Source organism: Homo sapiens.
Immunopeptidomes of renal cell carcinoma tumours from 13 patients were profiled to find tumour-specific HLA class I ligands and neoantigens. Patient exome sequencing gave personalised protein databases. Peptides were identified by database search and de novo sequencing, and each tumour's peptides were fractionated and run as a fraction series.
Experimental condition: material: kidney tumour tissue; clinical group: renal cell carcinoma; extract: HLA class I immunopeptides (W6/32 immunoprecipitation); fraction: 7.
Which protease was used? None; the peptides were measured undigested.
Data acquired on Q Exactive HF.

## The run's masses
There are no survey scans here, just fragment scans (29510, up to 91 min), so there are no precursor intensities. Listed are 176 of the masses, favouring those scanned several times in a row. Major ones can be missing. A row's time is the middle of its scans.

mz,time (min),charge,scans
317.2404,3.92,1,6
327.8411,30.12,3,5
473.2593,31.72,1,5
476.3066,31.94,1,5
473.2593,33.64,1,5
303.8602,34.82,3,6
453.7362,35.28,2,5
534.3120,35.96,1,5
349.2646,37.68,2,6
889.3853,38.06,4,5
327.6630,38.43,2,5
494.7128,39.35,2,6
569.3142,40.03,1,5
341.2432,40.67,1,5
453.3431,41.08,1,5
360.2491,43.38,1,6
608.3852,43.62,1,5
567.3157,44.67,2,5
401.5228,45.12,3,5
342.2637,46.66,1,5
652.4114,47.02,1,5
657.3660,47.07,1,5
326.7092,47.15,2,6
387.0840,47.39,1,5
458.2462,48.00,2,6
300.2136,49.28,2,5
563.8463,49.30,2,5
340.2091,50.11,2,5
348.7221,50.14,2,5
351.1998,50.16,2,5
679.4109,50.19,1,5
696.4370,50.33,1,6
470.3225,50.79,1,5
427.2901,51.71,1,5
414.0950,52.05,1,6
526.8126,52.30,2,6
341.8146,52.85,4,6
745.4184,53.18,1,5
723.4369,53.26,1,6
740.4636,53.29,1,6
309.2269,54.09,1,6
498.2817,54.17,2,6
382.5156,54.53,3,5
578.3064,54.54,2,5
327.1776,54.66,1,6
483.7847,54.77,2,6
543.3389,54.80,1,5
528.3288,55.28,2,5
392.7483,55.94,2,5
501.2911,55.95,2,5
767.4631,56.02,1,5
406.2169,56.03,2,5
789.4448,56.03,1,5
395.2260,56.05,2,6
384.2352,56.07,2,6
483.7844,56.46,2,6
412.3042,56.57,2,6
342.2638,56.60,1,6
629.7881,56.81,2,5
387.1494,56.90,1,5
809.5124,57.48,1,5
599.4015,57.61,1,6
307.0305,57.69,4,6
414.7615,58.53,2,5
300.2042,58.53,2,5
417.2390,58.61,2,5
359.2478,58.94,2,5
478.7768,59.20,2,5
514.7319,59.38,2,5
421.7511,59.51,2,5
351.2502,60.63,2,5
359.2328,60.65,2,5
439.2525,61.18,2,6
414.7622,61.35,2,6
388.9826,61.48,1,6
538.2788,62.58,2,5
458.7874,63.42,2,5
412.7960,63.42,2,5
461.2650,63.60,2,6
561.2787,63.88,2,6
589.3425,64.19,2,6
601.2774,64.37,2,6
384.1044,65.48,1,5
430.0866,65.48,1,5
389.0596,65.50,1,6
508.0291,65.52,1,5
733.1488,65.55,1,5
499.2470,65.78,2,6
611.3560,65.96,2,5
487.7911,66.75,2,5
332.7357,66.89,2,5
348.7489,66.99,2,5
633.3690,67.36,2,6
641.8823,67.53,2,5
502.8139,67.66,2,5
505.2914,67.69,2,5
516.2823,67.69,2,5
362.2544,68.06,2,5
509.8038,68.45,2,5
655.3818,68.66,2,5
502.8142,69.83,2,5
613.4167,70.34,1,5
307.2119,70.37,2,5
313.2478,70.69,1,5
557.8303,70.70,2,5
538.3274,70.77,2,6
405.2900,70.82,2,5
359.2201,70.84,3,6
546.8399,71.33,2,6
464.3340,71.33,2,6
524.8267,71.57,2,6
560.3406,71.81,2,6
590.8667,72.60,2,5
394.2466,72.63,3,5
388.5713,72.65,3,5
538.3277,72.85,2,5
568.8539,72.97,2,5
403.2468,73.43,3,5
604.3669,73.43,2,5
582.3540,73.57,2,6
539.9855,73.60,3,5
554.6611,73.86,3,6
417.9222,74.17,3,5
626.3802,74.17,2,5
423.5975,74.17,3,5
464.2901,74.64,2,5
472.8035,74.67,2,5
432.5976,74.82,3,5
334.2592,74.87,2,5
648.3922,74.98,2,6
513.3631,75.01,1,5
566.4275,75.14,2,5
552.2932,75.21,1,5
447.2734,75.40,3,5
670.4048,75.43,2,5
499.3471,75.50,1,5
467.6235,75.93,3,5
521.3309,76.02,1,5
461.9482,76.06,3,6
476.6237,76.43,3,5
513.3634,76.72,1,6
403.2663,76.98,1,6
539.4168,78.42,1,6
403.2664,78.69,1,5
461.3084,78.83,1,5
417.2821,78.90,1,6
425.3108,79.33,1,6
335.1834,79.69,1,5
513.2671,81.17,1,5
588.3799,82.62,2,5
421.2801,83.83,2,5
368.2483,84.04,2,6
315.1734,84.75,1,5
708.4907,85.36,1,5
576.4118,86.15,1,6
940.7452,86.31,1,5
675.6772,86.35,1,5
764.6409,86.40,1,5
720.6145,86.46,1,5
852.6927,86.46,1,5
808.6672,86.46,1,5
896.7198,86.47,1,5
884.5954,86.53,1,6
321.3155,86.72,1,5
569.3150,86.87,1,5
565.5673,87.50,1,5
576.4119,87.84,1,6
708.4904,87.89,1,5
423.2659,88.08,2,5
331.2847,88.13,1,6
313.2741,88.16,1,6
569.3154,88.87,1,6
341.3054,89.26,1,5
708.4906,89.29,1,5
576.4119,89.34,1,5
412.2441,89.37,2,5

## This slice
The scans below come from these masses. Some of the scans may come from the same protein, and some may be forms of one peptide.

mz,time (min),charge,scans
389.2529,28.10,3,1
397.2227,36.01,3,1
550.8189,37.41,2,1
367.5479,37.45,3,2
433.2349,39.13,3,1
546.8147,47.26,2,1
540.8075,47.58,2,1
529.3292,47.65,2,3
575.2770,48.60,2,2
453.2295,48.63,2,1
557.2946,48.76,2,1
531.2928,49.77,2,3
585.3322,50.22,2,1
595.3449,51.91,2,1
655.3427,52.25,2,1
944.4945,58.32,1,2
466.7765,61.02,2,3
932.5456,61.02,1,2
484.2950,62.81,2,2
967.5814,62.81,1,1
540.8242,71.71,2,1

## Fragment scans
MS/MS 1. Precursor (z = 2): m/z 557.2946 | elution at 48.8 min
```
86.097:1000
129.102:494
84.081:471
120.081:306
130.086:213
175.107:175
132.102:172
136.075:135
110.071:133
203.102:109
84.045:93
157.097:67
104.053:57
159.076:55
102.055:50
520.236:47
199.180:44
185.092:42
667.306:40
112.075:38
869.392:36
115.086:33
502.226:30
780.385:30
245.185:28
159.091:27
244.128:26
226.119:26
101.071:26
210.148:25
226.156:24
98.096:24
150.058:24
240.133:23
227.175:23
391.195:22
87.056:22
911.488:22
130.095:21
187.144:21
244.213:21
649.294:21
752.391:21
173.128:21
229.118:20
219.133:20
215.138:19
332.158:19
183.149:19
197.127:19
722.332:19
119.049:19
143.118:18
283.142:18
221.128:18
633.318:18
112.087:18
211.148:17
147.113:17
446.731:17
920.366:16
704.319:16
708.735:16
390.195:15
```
Candidates:
* TTFDKEFLL, medium, 70%
Source protein: RNA helicase aquarius (AQR, O60306), if the peptide is right
Fragment ions: 132.10 -> y1 | 245.19 -> y2 | 911.49 -> y7 | 203.10 -> b2 | 722.33 -> b6 | 869.39 -> b7 | 227.18 -> y2-H2O | 185.09 -> b2-H2O | 332.16 -> b3-H2O | 704.32 -> b6-H2O | 175.11 -> a2 | 244.13 -> int. DK | 391.20 -> int. FDK | 520.24 -> int. FDKE | 84.05 -> immonium E-H2O | 84.08 -> immonium K-NH3 | 86.10 -> immonium L/I | 102.06 -> immonium E | 120.08 -> immonium F

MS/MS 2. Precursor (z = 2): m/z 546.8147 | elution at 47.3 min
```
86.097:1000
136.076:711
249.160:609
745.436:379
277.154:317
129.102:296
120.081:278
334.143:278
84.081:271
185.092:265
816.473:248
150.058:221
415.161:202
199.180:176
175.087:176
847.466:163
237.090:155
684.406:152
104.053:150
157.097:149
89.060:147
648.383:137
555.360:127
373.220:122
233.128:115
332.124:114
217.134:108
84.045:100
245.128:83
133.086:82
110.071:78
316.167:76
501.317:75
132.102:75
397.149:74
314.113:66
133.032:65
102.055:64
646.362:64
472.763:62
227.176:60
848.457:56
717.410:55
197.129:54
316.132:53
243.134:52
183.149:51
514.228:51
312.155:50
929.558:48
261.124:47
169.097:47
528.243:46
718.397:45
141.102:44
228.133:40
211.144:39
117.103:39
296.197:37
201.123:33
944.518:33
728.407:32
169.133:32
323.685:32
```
Candidates:
* YLAPFLRNV, high, 99%
Source protein: CCR4-NOT transcription complex subunit 1 (CNOT1, A5YKK6)
Fragment ions: 501.32 -> y4 | 648.38 -> y5 | 745.44 -> y6 | 373.22 -> y6++ | 816.47 -> y7 | 929.56 -> y8 | 277.15 -> b2 | 728.41 -> y6-NH3 | 249.16 -> a2 | 141.10 -> int. AP-CO | 169.10 -> int. AP | 217.13 -> int. PF-CO | 245.13 -> int. PF | 316.17 -> int. APF | 86.10 -> immonium L/I | 120.08 -> immonium F | 136.08 -> immonium Y

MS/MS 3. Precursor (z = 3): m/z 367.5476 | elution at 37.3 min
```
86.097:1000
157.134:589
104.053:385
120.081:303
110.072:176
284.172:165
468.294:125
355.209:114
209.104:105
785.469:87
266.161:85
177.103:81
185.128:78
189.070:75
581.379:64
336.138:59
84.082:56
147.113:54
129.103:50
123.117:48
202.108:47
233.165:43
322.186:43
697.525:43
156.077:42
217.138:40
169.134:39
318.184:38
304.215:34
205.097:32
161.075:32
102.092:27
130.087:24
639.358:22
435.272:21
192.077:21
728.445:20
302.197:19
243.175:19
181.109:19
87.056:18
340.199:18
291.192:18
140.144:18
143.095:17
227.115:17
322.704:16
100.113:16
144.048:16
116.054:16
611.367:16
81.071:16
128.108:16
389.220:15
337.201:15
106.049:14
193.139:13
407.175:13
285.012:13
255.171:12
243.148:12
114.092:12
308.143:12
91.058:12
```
Candidates:
* AIMGFILAHK, high, 99%
Source protein: Amine oxidase [flavin-containing] B (MAOB, P27338)
Fragment ions: 147.11 -> y1 | 284.17 -> y2 | 355.21 -> y3 | 468.29 -> y4 | 581.38 -> y5 | 291.19 -> y5++ | 728.45 -> y6 | 785.47 -> y7 | 185.13 -> b2 | 129.10 -> y1-H2O | 130.09 -> y1-NH3 | 266.16 -> y2-H2O | 337.20 -> y3-H2O | 157.13 -> a2 | 161.08 -> int. MG-CO | 177.10 -> int. GF-CO | 181.11 -> int. AH-CO | 189.07 -> int. MG | 205.10 -> int. GF | 209.10 -> int. AH | 318.18 -> int. GFI | 322.19 -> int. LAH | 336.14 -> int. MGF | 435.27 -> int. ILAH | 84.08 -> immonium K-NH3 | 86.10 -> immonium L/I | 104.05 -> immonium M | 110.07 -> immonium H | 120.08 -> immonium F

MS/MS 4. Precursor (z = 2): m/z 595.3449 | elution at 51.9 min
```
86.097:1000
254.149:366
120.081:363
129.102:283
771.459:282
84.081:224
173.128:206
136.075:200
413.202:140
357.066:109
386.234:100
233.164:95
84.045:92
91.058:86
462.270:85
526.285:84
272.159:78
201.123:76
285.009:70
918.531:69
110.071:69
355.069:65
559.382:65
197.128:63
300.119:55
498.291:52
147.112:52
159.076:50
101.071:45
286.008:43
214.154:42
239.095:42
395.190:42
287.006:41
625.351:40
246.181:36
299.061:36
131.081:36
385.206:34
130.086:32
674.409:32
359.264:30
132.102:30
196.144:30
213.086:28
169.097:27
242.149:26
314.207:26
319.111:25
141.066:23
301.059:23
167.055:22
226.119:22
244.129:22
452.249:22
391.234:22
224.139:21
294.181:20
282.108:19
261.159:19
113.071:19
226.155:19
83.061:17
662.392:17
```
Candidates:
* ASLFPDSLIVK, high, 99%
Source protein: Metalloreductase STEAP2 (STEAP2, Q8NFT2)
Fragment ions: 147.11 -> y1 | 246.18 -> y2 | 359.26 -> y3 | 559.38 -> y5 | 674.41 -> y6 | 771.46 -> y7 | 386.23 -> y7++ | 918.53 -> y8 | 159.08 -> b2 | 272.16 -> b3 | 129.10 -> y1-H2O | 130.09 -> y1-NH3 | 141.07 -> b2-H2O | 254.15 -> b3-H2O | 131.08 -> a2 | 173.13 -> int. SL-CO | 201.12 -> int. SL | 213.09 -> int. PD | 233.16 -> int. LF-CO | 261.16 -> int. LF | 282.11 -> int. PDS-H2O | 300.12 -> int. PDS | 314.21 -> int. SLI | 413.20 -> int. PDSL | 526.29 -> int. PDSLI | 625.35 -> int. PDSLIV | 84.08 -> immonium K-NH3 | 86.10 -> immonium L/I | 120.08 -> immonium F

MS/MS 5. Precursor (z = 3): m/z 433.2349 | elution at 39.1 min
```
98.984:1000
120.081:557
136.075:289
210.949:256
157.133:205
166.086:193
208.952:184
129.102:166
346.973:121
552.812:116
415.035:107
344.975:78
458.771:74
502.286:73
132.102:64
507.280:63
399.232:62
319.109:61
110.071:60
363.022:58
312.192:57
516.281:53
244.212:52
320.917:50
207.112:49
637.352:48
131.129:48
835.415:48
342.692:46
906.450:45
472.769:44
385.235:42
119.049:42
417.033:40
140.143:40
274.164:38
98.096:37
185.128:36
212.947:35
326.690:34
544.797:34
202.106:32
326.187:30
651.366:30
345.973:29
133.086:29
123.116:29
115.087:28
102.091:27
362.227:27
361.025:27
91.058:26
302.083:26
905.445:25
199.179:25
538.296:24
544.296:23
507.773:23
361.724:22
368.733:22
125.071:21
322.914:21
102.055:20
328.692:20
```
Candidates:
* REIRELFSTF, high, 99%
Source protein: Probable RNA-binding protein 19 (RBM19, Q9Y4C8)
Fragment ions: 166.09 -> y1 | 399.23 -> b3 | 342.69 -> b5++ | 472.77 -> b7++ | 516.28 -> b8++ | 507.28 -> b8-H2O++ | 507.77 -> b8-NH3++ | 102.06 -> immonium E | 120.08 -> immonium F

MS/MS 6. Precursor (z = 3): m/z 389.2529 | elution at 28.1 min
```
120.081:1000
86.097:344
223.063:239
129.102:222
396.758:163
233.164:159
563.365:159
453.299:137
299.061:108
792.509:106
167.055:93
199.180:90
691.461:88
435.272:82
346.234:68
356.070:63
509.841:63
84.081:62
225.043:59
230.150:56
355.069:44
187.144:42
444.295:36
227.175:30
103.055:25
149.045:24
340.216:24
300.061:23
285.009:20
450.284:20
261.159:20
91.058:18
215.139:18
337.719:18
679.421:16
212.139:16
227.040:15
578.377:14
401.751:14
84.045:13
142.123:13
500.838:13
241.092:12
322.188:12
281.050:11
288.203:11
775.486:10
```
Candidates:
* FLLTKKFRL, high, 99%
Source protein: Sodium-dependent phosphate transport protein 4 (SLC17A3, O00476)
Fragment ions: 288.20 -> y2 | 435.27 -> y3 | 563.37 -> y4 | 691.46 -> y5 | 346.23 -> y5++ | 792.51 -> y6 | 396.76 -> y6++ | 453.30 -> y7++ | 509.84 -> y8++ | 261.16 -> b2 | 337.72 -> y5-NH3++ | 775.49 -> y6-NH3 | 444.30 -> y7-H2O++ | 500.84 -> y8-H2O++ | 233.16 -> a2 | 187.14 -> int. LT-CO | 199.18 -> int. LL-CO | 212.14 -> int. TK-H2O | 215.14 -> int. LT | 227.18 -> int. LL | 230.15 -> int. TK | 84.08 -> immonium K-NH3 | 86.10 -> immonium L/I | 120.08 -> immonium F

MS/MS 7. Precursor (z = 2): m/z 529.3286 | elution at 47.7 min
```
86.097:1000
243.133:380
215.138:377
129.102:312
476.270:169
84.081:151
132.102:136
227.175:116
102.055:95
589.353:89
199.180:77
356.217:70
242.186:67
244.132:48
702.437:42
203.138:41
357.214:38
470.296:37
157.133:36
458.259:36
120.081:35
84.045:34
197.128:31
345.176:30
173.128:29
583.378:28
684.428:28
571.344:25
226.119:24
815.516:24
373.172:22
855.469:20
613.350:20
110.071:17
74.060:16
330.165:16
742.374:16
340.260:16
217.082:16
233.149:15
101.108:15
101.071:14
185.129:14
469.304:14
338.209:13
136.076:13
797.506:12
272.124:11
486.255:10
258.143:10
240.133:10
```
Candidates:
* LEILIKDTL, high, 99%
Source protein: CREB3 regulatory factor (CREBRF, Q8IUR6)
Fragment ions: 132.10 -> y1 | 233.15 -> y2 | 476.27 -> y4 | 589.35 -> y5 | 702.44 -> y6 | 815.52 -> y7 | 243.13 -> b2 | 356.22 -> b3 | 469.30 -> b4 | 330.17 -> y3-H2O | 458.26 -> y4-H2O | 571.34 -> y5-H2O | 684.43 -> y6-H2O | 797.51 -> y7-H2O | 338.21 -> b3-H2O | 215.14 -> a2 | 199.18 -> int. IL-CO | 217.08 -> int. DT | 227.18 -> int. IL | 242.19 -> int. IK | 340.26 -> int. ILI | 345.18 -> int. KDT | 357.21 -> int. IKD | 470.30 -> int. LIKD | 74.06 -> immonium T | 84.05 -> immonium E-H2O | 84.08 -> immonium K-NH3 | 86.10 -> immonium L/I | 101.11 -> immonium K | 102.06 -> immonium E

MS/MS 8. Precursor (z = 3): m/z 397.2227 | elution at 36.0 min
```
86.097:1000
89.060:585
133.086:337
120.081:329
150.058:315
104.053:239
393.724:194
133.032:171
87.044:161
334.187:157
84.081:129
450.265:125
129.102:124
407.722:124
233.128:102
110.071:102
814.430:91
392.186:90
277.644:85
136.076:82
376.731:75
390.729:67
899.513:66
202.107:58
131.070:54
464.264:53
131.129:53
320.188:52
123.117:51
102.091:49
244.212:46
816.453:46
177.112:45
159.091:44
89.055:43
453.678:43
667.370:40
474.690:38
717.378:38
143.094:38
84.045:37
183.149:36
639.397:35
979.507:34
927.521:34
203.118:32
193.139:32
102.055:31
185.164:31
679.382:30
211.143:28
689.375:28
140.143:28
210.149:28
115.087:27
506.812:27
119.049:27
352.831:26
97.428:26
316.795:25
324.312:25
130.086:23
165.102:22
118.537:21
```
Candidates:
* LPYHRIFIM, high, 99%
Source protein: CCR4-NOT transcription complex subunit 1 (CNOT1, A5YKK6)
Fragment ions: 150.06 -> y1 | 679.38 -> y5 | 816.45 -> y6 | 979.51 -> y7 | 211.14 -> b2 | 667.37 -> b5 | 334.19 -> b5++ | 390.73 -> b6++ | 927.52 -> b7 | 464.26 -> b7++ | 183.15 -> a2 | 814.43 -> int. PYHRIF | 86.10 -> immonium L/I | 104.05 -> immonium M | 110.07 -> immonium H | 120.08 -> immonium F | 136.08 -> immonium Y

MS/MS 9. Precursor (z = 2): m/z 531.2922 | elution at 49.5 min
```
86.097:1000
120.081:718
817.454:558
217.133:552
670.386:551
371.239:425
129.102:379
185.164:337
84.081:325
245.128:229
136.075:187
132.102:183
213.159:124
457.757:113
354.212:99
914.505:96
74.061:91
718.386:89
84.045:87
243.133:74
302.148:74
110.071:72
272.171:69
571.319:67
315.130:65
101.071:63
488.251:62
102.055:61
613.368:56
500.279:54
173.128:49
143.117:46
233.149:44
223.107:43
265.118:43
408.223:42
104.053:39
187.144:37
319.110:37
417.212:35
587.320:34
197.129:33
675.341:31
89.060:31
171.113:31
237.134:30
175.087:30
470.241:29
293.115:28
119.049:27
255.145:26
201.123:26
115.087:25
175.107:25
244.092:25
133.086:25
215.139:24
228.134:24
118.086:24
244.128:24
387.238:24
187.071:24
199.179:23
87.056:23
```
Candidates:
* FPFGLEPRV, high, 99%
Source protein: Betaine--homocysteine S-methyltransferase 1 (BHMT, Q93088)
Fragment ions: 118.09 -> y1 | 371.24 -> y3 | 500.28 -> y4 | 613.37 -> y5 | 670.39 -> y6 | 817.45 -> y7 | 914.51 -> y8 | 457.76 -> y8++ | 245.13 -> b2 | 354.21 -> y3-NH3 | 217.13 -> a2 | 143.12 -> int. GL-CO | 171.11 -> int. GL | 215.14 -> int. LE-CO | 243.13 -> int. LE | 302.15 -> int. PFG | 84.05 -> immonium E-H2O | 86.10 -> immonium L/I | 102.06 -> immonium E | 120.08 -> immonium F

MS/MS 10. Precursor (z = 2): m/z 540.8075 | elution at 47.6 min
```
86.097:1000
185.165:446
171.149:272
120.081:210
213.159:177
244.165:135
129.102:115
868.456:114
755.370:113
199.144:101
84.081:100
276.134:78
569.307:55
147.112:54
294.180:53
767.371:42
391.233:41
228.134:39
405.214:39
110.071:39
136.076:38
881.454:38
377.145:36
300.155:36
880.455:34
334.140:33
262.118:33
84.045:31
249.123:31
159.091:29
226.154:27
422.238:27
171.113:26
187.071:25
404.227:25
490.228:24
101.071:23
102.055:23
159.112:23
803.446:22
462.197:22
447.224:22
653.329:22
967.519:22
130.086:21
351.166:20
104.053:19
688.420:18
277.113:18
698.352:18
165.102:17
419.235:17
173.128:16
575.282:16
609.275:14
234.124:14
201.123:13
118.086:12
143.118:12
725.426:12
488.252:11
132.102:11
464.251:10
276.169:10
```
Candidates:
* IVIGEFQFK, high, 99%
Source protein: Myoneurin (MYNN, Q9NPC7)
Fragment ions: 147.11 -> y1 | 294.18 -> y2 | 422.24 -> y3 | 569.31 -> y4 | 698.35 -> y5 | 755.37 -> y6 | 868.46 -> y7 | 967.52 -> y8 | 213.16 -> b2 | 129.10 -> y1-H2O | 130.09 -> y1-NH3 | 276.17 -> y2-H2O | 404.23 -> y3-H2O | 405.21 -> y3-NH3 | 185.17 -> a2 | 143.12 -> int. IG-CO | 171.11 -> int. IG | 187.07 -> int. GE | 276.13 -> int. FQ | 300.16 -> int. IGE | 334.14 -> int. GEF | 447.22 -> int. IGEF | 462.20 -> int. GEFQ | 84.05 -> immonium E-H2O | 84.08 -> immonium K-NH3 | 86.10 -> immonium L/I | 101.07 -> immonium Q | 102.06 -> immonium E | 120.08 -> immonium F

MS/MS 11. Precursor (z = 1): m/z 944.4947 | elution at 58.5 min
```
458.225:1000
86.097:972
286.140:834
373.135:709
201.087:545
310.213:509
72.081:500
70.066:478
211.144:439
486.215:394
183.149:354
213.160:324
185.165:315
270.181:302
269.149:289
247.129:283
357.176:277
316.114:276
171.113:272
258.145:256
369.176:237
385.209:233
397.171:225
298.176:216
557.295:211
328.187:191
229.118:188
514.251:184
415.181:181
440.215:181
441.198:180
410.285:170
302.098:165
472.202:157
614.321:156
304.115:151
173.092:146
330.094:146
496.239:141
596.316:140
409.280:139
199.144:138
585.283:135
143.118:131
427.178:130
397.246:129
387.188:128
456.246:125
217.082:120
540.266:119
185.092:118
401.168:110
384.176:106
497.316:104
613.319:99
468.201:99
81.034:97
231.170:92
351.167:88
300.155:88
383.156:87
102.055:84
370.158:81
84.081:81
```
Candidates:
* AEDGIVLDL, fairly high, 95%
Source protein: Phenazine biosynthesis-like domain-containing protein (PBLD, P30039)
Fragment ions: 247.13 -> y2 | 201.09 -> b2 | 316.11 -> b3 | 373.14 -> b4 | 486.22 -> b5 | 585.28 -> b6 | 229.12 -> y2-H2O | 173.09 -> a2 | 458.23 -> a5 | 557.30 -> a6 | 270.18 -> int. GIV | 286.14 -> int. DGI | 302.10 -> int. EDG | 328.19 -> int. VLD | 385.21 -> int. DGIV | 415.18 -> int. EDGI | 72.08 -> immonium V | 86.10 -> immonium L/I | 102.06 -> immonium E

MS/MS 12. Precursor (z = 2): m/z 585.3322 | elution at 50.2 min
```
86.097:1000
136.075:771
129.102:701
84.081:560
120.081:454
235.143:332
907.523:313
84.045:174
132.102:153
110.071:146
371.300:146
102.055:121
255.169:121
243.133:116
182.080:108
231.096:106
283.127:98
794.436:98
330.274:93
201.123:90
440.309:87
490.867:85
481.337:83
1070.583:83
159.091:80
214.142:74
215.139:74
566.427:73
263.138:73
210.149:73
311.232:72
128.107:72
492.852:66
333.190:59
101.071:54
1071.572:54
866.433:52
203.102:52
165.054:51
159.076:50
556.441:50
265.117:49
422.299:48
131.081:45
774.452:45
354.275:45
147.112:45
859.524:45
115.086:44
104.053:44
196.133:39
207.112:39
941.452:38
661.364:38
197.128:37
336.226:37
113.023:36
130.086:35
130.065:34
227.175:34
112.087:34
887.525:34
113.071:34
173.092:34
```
Candidates:
* VYLERLLTY, high, 99%
Source protein: Cyclin-Y (CCNY, Q8ND76) (or a close relative)
Fragment ions: 182.08 -> y1 | 283.13 -> y2 | 794.44 -> y6 | 907.52 -> y7 | 1070.58 -> y8 | 263.14 -> b2 | 661.36 -> b5 | 774.45 -> b6 | 887.53 -> b7 | 265.12 -> y2-H2O | 235.14 -> a2 | 84.05 -> immonium E-H2O | 86.10 -> immonium L/I | 102.06 -> immonium E | 112.09 -> immonium R-NH3 | 136.08 -> immonium Y

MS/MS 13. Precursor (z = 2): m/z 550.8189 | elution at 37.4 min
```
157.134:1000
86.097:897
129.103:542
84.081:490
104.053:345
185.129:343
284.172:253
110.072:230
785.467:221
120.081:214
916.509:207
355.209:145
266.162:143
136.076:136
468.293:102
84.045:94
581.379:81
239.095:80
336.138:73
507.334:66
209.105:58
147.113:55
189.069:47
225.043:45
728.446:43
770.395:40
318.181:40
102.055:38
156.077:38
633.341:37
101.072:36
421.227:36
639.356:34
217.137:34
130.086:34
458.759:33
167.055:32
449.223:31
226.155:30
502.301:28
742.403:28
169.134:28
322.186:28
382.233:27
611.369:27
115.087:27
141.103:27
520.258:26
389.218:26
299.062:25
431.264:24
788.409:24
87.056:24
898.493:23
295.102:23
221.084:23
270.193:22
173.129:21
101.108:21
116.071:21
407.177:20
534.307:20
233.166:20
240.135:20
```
The same neutral mass as scan 3, in a different charge state and at about the same time. Recurring here: scan 3's b2, y1, y2, y3, y4, y5, y6 and y7.
Candidates:
* AIMGFILAHK, high, 99%
Source protein: Amine oxidase [flavin-containing] B (MAOB, P27338)
Fragment ions: 147.11 -> y1 | 284.17 -> y2 | 355.21 -> y3 | 468.29 -> y4 | 581.38 -> y5 | 728.45 -> y6 | 785.47 -> y7 | 916.51 -> y8 | 458.76 -> y8++ | 185.13 -> b2 | 520.26 -> b5 | 633.34 -> b6 | 129.10 -> y1-H2O | 130.09 -> y1-NH3 | 266.16 -> y2-H2O | 157.13 -> a2 | 189.07 -> int. MG | 209.11 -> int. AH | 318.18 -> int. GFI | 322.19 -> int. LAH | 336.14 -> int. MGF | 431.26 -> int. GFIL | 449.22 -> int. IMGF | 84.08 -> immonium K-NH3 | 86.10 -> immonium L/I | 101.11 -> immonium K | 104.05 -> immonium M | 110.07 -> immonium H | 120.08 -> immonium F

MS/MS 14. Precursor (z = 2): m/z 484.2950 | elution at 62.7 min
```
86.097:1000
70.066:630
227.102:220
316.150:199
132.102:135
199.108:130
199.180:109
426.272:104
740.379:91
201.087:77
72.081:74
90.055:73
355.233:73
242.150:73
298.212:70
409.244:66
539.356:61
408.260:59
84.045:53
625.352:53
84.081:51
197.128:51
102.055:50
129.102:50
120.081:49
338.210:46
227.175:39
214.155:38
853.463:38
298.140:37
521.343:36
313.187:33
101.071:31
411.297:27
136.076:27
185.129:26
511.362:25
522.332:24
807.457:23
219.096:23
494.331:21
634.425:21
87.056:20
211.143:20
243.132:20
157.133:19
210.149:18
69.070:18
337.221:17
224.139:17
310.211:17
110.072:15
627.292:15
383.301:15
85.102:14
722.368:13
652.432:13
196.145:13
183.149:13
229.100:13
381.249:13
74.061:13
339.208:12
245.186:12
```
Candidates:
* QLLAILPEA, high, 99%
Source protein: SCAN domain-containing protein 1 (SCAND1, P57086)
Fragment ions: 90.06 -> y1 | 219.10 -> y2 | 316.15 -> y3 | 242.15 -> b2 | 355.23 -> b3 | 426.27 -> b4 | 539.36 -> b5 | 652.43 -> b6 | 201.09 -> y2-H2O | 298.14 -> y3-H2O | 224.14 -> b2-H2O | 337.22 -> b3-H2O | 338.21 -> b3-NH3 | 408.26 -> b4-H2O | 409.24 -> b4-NH3 | 521.34 -> b5-H2O | 522.33 -> b5-NH3 | 634.43 -> b6-H2O | 101.07 -> a1 | 214.16 -> a2 | 511.36 -> a5 | 157.13 -> int. LA-CO | 183.15 -> int. LP-CO | 185.13 -> int. LA | 199.11 -> int. PE-CO | 199.18 -> int. LL-CO | 211.14 -> int. LP | 227.10 -> int. PE | 227.18 -> int. LL | 298.21 -> int. LLA | 411.30 -> int. LLAI | 70.07 -> immonium P | 84.05 -> immonium E-H2O | 86.10 -> immonium L/I | 102.06 -> immonium E

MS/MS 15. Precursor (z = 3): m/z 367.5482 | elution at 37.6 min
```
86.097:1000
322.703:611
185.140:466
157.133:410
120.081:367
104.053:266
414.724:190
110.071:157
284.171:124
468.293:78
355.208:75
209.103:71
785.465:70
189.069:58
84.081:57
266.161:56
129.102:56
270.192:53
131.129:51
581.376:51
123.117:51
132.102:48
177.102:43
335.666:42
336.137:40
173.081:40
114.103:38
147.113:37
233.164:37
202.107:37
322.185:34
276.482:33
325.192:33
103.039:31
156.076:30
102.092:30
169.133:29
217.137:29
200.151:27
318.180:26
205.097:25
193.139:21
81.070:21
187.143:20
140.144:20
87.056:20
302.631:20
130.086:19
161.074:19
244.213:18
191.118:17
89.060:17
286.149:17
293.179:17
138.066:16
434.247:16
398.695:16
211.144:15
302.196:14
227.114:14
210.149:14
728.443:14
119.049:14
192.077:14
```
The same neutral mass as scan 13, in a different charge state and at about the same time. Shared peaks include scan 13's y1, y2, y3, y4, y5, y6 and y7.
Candidates:
* AIMGFILAHK, high, 99%
Source protein: Amine oxidase [flavin-containing] B (MAOB, P27338)
Fragment ions: 147.11 -> y1 | 284.17 -> y2 | 355.21 -> y3 | 468.29 -> y4 | 581.38 -> y5 | 728.44 -> y6 | 785.47 -> y7 | 129.10 -> y1-H2O | 130.09 -> y1-NH3 | 266.16 -> y2-H2O | 157.13 -> a2 | 161.07 -> int. MG-CO | 177.10 -> int. GF-CO | 189.07 -> int. MG | 205.10 -> int. GF | 209.10 -> int. AH | 318.18 -> int. GFI | 322.19 -> int. LAH | 336.14 -> int. MGF | 84.08 -> immonium K-NH3 | 86.10 -> immonium L/I | 104.05 -> immonium M | 110.07 -> immonium H | 120.08 -> immonium F

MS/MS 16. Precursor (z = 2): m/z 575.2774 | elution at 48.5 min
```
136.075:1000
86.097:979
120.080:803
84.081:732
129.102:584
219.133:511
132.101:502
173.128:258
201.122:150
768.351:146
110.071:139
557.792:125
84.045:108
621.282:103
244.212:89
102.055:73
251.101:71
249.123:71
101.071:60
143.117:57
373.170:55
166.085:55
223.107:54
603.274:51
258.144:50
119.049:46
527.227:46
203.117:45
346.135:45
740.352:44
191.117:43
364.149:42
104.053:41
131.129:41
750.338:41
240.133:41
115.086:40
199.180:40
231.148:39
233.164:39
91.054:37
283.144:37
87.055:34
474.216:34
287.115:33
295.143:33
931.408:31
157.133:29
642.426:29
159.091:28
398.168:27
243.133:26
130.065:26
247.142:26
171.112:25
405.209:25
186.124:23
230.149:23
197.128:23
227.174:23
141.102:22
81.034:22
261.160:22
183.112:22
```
Candidates:
* KEDTFFYSL, high, 99%
Source protein: Metastasis-associated protein MTA3 (MTA3, Q9BTC8)
Fragment ions: 132.10 -> y1 | 219.13 -> y2 | 258.14 -> b2 | 373.17 -> b3 | 474.22 -> b4 | 621.28 -> b5 | 768.35 -> b6 | 931.41 -> b7 | 201.12 -> y2-H2O | 240.13 -> b2-H2O | 603.27 -> b5-H2O | 750.34 -> b6-H2O | 230.15 -> a2 | 740.35 -> a6 | 223.11 -> int. YS-CO | 249.12 -> int. TF | 251.10 -> int. YS | 295.14 -> int. FF | 346.14 -> int. DTF-H2O | 364.15 -> int. DTF | 398.17 -> int. FYS | 84.05 -> immonium E-H2O | 84.08 -> immonium K-NH3 | 86.10 -> immonium L/I | 102.06 -> immonium E | 120.08 -> immonium F | 136.08 -> immonium Y

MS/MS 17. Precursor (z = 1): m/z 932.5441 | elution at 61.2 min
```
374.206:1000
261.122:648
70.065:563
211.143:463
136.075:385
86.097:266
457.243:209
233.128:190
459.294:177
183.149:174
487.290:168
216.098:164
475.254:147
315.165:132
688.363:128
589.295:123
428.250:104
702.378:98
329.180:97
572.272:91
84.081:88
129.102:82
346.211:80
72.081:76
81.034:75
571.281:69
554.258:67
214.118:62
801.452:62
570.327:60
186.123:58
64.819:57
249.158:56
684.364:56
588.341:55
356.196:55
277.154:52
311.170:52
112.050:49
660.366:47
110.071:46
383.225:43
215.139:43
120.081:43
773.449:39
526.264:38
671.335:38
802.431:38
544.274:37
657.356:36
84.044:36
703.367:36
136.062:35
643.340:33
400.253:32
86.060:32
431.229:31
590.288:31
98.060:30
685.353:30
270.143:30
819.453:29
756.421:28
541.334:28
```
Candidates:
* IPYITNVL, high, 99%
Source protein: Clathrin heavy chain 1 (CLTC, Q00610)
Fragment ions: 819.45 -> y7 | 211.14 -> b2 | 374.21 -> b3 | 487.29 -> b4 | 588.34 -> b5 | 702.38 -> b6 | 801.45 -> b7 | 428.25 -> y4-H2O | 541.33 -> y5-H2O | 802.43 -> y7-NH3 | 570.33 -> b5-H2O | 684.36 -> b6-H2O | 685.35 -> b6-NH3 | 183.15 -> a2 | 346.21 -> a3 | 459.29 -> a4 | 773.45 -> a7 | 186.12 -> int. NV-CO | 214.12 -> int. NV | 215.14 -> int. IT | 216.10 -> int. TN | 233.13 -> int. PY-CO | 249.16 -> int. YI-CO | 261.12 -> int. PY | 277.15 -> int. YI | 311.17 -> int. ITN-H2O | 315.17 -> int. TNV | 329.18 -> int. ITN | 475.25 -> int. PYIT | 589.30 -> int. PYITN | 688.36 -> int. PYITNV | 70.07 -> immonium P | 72.08 -> immonium V | 86.10 -> immonium L/I | 136.08 -> immonium Y

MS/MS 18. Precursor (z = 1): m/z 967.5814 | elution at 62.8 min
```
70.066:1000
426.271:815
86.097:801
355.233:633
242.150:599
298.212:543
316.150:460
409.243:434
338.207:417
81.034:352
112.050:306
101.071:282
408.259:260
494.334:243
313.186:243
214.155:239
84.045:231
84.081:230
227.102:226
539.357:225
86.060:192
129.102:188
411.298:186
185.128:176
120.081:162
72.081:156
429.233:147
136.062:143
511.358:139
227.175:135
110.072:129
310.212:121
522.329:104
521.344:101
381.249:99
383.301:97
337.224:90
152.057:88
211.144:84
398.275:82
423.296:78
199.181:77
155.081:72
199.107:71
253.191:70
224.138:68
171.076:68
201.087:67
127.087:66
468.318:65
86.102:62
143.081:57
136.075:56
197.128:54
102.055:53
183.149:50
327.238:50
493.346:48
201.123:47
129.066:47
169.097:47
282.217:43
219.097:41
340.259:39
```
The same neutral mass as scan 14, at another charge and at about the same time. Shared peaks include that scan's b2, b3, b4, b5, y2 and y3.
Candidates:
* QLLAILPEA, high, 99%
Source protein: SCAN domain-containing protein 1 (SCAND1, P57086)
Fragment ions: 219.10 -> y2 | 316.15 -> y3 | 429.23 -> y4 | 242.15 -> b2 | 355.23 -> b3 | 426.27 -> b4 | 539.36 -> b5 | 201.09 -> y2-H2O | 408.26 -> b4-H2O | 409.24 -> b4-NH3 | 521.34 -> b5-H2O | 522.33 -> b5-NH3 | 101.07 -> a1 | 214.16 -> a2 | 327.24 -> a3 | 398.28 -> a4 | 511.36 -> a5 | 183.15 -> int. LP-CO | 185.13 -> int. LA | 199.11 -> int. PE-CO | 199.18 -> int. LL-CO | 211.14 -> int. LP | 227.10 -> int. PE | 227.18 -> int. LL | 298.21 -> int. LLA | 411.30 -> int. LLAI | 70.07 -> immonium P | 84.05 -> immonium E-H2O | 86.10 -> immonium L/I | 102.06 -> immonium E

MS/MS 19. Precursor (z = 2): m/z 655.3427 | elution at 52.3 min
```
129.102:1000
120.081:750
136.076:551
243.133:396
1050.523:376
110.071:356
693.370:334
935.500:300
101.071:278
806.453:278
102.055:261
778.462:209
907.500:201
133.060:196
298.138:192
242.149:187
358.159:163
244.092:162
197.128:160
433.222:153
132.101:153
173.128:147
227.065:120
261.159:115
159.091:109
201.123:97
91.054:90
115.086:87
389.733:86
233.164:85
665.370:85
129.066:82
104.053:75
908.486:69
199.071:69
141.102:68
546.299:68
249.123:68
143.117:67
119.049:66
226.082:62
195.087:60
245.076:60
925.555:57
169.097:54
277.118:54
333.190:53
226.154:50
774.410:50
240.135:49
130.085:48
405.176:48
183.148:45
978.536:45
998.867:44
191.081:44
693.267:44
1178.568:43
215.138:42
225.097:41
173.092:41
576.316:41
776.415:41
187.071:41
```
Candidates:
* FERLFLEDQL, high, 99%
Source protein: Nesprin-2 (SYNE2, Q8WXH0)
Fragment ions: 132.10 -> y1 | 277.12 -> b2 | 433.22 -> b3 | 546.30 -> b4 | 693.37 -> b5 | 806.45 -> b6 | 935.50 -> b7 | 1050.52 -> b8 | 1178.57 -> b9 | 242.15 -> y2-H2O | 243.13 -> y2-NH3 | 358.16 -> y3-NH3 | 249.12 -> a2 | 665.37 -> a5 | 778.46 -> a6 | 907.50 -> a7 | 101.07 -> immonium Q | 102.06 -> immonium E | 120.08 -> immonium F

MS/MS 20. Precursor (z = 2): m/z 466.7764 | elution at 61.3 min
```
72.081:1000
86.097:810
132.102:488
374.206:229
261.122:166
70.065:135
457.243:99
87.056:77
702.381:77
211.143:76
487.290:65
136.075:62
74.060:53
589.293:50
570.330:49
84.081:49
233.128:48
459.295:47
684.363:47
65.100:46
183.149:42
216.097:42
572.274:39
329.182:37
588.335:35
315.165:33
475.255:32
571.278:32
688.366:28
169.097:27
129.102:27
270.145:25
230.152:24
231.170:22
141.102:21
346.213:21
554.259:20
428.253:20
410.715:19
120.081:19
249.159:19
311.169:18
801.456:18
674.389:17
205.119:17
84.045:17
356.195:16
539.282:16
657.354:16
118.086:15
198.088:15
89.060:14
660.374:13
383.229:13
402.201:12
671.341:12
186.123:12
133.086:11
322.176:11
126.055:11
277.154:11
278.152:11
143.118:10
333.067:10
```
The same neutral mass as scan 17, in a different charge state and at about the same time. Recurring here: that scan's b2, b3, b4, b5, b6 and b7.
Candidates:
* IPYITNVL, high, 99%
Source protein: Clathrin heavy chain 1 (CLTC, Q00610)
Fragment ions: 132.10 -> y1 | 231.17 -> y2 | 211.14 -> b2 | 374.21 -> b3 | 487.29 -> b4 | 588.34 -> b5 | 702.38 -> b6 | 801.46 -> b7 | 428.25 -> y4-H2O | 356.20 -> b3-H2O | 570.33 -> b5-H2O | 684.36 -> b6-H2O | 183.15 -> a2 | 346.21 -> a3 | 459.30 -> a4 | 674.39 -> a6 | 198.09 -> int. TN-H2O | 216.10 -> int. TN | 233.13 -> int. PY-CO | 249.16 -> int. YI-CO | 261.12 -> int. PY | 277.15 -> int. YI | 311.17 -> int. ITN-H2O | 315.17 -> int. TNV | 329.18 -> int. ITN | 475.26 -> int. PYIT | 589.29 -> int. PYITN | 688.37 -> int. PYITNV | 70.07 -> immonium P | 72.08 -> immonium V | 74.06 -> immonium T | 86.10 -> immonium L/I | 87.06 -> immonium N | 136.08 -> immonium Y

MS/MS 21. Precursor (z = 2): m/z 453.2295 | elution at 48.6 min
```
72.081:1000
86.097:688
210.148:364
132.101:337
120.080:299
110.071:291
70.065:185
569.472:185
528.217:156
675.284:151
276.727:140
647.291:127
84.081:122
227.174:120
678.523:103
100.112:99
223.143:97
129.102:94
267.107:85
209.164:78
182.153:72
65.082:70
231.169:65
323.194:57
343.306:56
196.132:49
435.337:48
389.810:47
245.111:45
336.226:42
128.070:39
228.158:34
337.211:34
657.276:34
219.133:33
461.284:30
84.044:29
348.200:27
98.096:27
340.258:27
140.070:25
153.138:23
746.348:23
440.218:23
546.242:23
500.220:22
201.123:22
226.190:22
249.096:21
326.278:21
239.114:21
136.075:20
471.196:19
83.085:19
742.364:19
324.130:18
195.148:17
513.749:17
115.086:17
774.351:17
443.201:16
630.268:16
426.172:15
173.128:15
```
Candidates:
* HEGFGFVL, high, 99%
Source protein: SH3 and multiple ankyrin repeat domains protein 3 (SHANK3, Q9BYB0)
Fragment ions: 132.10 -> y1 | 231.17 -> y2 | 267.11 -> b2 | 324.13 -> b3 | 471.20 -> b4 | 528.22 -> b5 | 675.28 -> b6 | 774.35 -> b7 | 249.10 -> b2-H2O | 657.28 -> b6-H2O | 239.11 -> a2 | 443.20 -> a4 | 500.22 -> a5 | 647.29 -> a6 | 72.08 -> immonium V | 84.04 -> immonium E-H2O | 86.10 -> immonium L/I | 110.07 -> immonium H | 120.08 -> immonium F

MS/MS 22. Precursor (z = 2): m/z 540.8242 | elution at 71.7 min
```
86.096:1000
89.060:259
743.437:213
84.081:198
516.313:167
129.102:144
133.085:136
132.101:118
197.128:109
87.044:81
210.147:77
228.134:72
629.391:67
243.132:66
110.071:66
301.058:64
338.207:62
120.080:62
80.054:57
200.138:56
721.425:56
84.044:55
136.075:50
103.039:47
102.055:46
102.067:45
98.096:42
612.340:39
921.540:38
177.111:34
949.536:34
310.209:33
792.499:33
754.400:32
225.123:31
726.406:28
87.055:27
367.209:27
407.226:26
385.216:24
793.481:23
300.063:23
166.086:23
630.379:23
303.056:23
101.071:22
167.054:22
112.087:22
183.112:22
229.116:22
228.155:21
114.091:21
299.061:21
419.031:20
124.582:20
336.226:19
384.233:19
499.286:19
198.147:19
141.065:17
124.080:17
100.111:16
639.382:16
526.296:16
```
Candidates:
* [Gln->pyro-Glu]-QLINIRVEL, high, 99%
Source protein: Pleckstrin homology domain-containing family A member 6 (PLEKHA6, Q9Y2H5)
Fragment ions: 132.10 -> y1 | 516.31 -> y4 | 629.39 -> y5 | 743.44 -> y6 | 225.12 -> b2 | 338.21 -> b3 | 721.43 -> b6 | 949.54 -> b8 | 114.09 -> y1-H2O | 243.13 -> y2-H2O | 499.29 -> y4-NH3 | 726.41 -> y6-NH3 | 84.04 -> a1 | 197.13 -> a2 | 310.21 -> a3 | 921.54 -> a8 | 200.14 -> int. IN-CO | 228.13 -> int. IN | 229.12 -> int. VE | 367.21 -> int. RVE-H2O | 384.23 -> int. NIR | 385.22 -> int. RVE | 86.10 -> immonium L/I | 87.06 -> immonium N | 101.07 -> immonium Q | 102.06 -> immonium E | 112.09 -> immonium R-NH3

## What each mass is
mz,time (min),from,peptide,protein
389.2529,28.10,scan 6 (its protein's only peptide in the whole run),FLLTKKFRL,SLC17A3 (rests on one peptide)
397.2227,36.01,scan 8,LPYHRIFIM,CNOT1
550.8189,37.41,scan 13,AIMGFILAHK,MAOB
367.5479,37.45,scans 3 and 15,AIMGFILAHK,MAOB
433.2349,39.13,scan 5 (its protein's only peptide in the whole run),REIRELFSTF,RBM19 (rests on one peptide)
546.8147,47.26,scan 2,YLAPFLRNV,CNOT1
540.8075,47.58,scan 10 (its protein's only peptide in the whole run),IVIGEFQFK,MYNN (rests on one peptide)
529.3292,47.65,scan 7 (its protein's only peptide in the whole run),LEILIKDTL,CREBRF (rests on one peptide)
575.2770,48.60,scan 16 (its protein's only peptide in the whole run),KEDTFFYSL,MTA3 (rests on one peptide)
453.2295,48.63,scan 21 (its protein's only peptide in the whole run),HEGFGFVL,SHANK3 (rests on one peptide)
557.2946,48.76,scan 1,TTFDKEFLL (uncertain),"AQR, if the peptide is right"
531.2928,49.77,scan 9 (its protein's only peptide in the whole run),FPFGLEPRV,BHMT (rests on one peptide)
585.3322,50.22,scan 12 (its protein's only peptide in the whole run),VYLERLLTY,CCNY (or a close relative) (rests on one peptide)
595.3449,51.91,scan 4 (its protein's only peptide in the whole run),ASLFPDSLIVK,STEAP2 (rests on one peptide)
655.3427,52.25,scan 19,FERLFLEDQL,SYNE2
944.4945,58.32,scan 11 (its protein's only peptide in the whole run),AEDGIVLDL,PBLD (rests on one peptide)
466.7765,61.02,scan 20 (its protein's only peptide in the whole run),IPYITNVL,CLTC (rests on one peptide)
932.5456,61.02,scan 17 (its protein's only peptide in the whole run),IPYITNVL,CLTC (rests on one peptide)
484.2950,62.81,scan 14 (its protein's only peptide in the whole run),QLLAILPEA,SCAND1 (rests on one peptide)
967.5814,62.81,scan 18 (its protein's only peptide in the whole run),QLLAILPEA,SCAND1 (rests on one peptide)
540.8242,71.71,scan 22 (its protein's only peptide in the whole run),[Gln->pyro-Glu]-QLINIRVEL,PLEKHA6 (rests on one peptide)

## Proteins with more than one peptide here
- Scans 2 and 8: 2 peptides of CCR4-NOT transcription complex subunit 1 (CNOT1, A5YKK6). These scans cover residues 1988-1996 and 2074-2082 of its 2376 residues.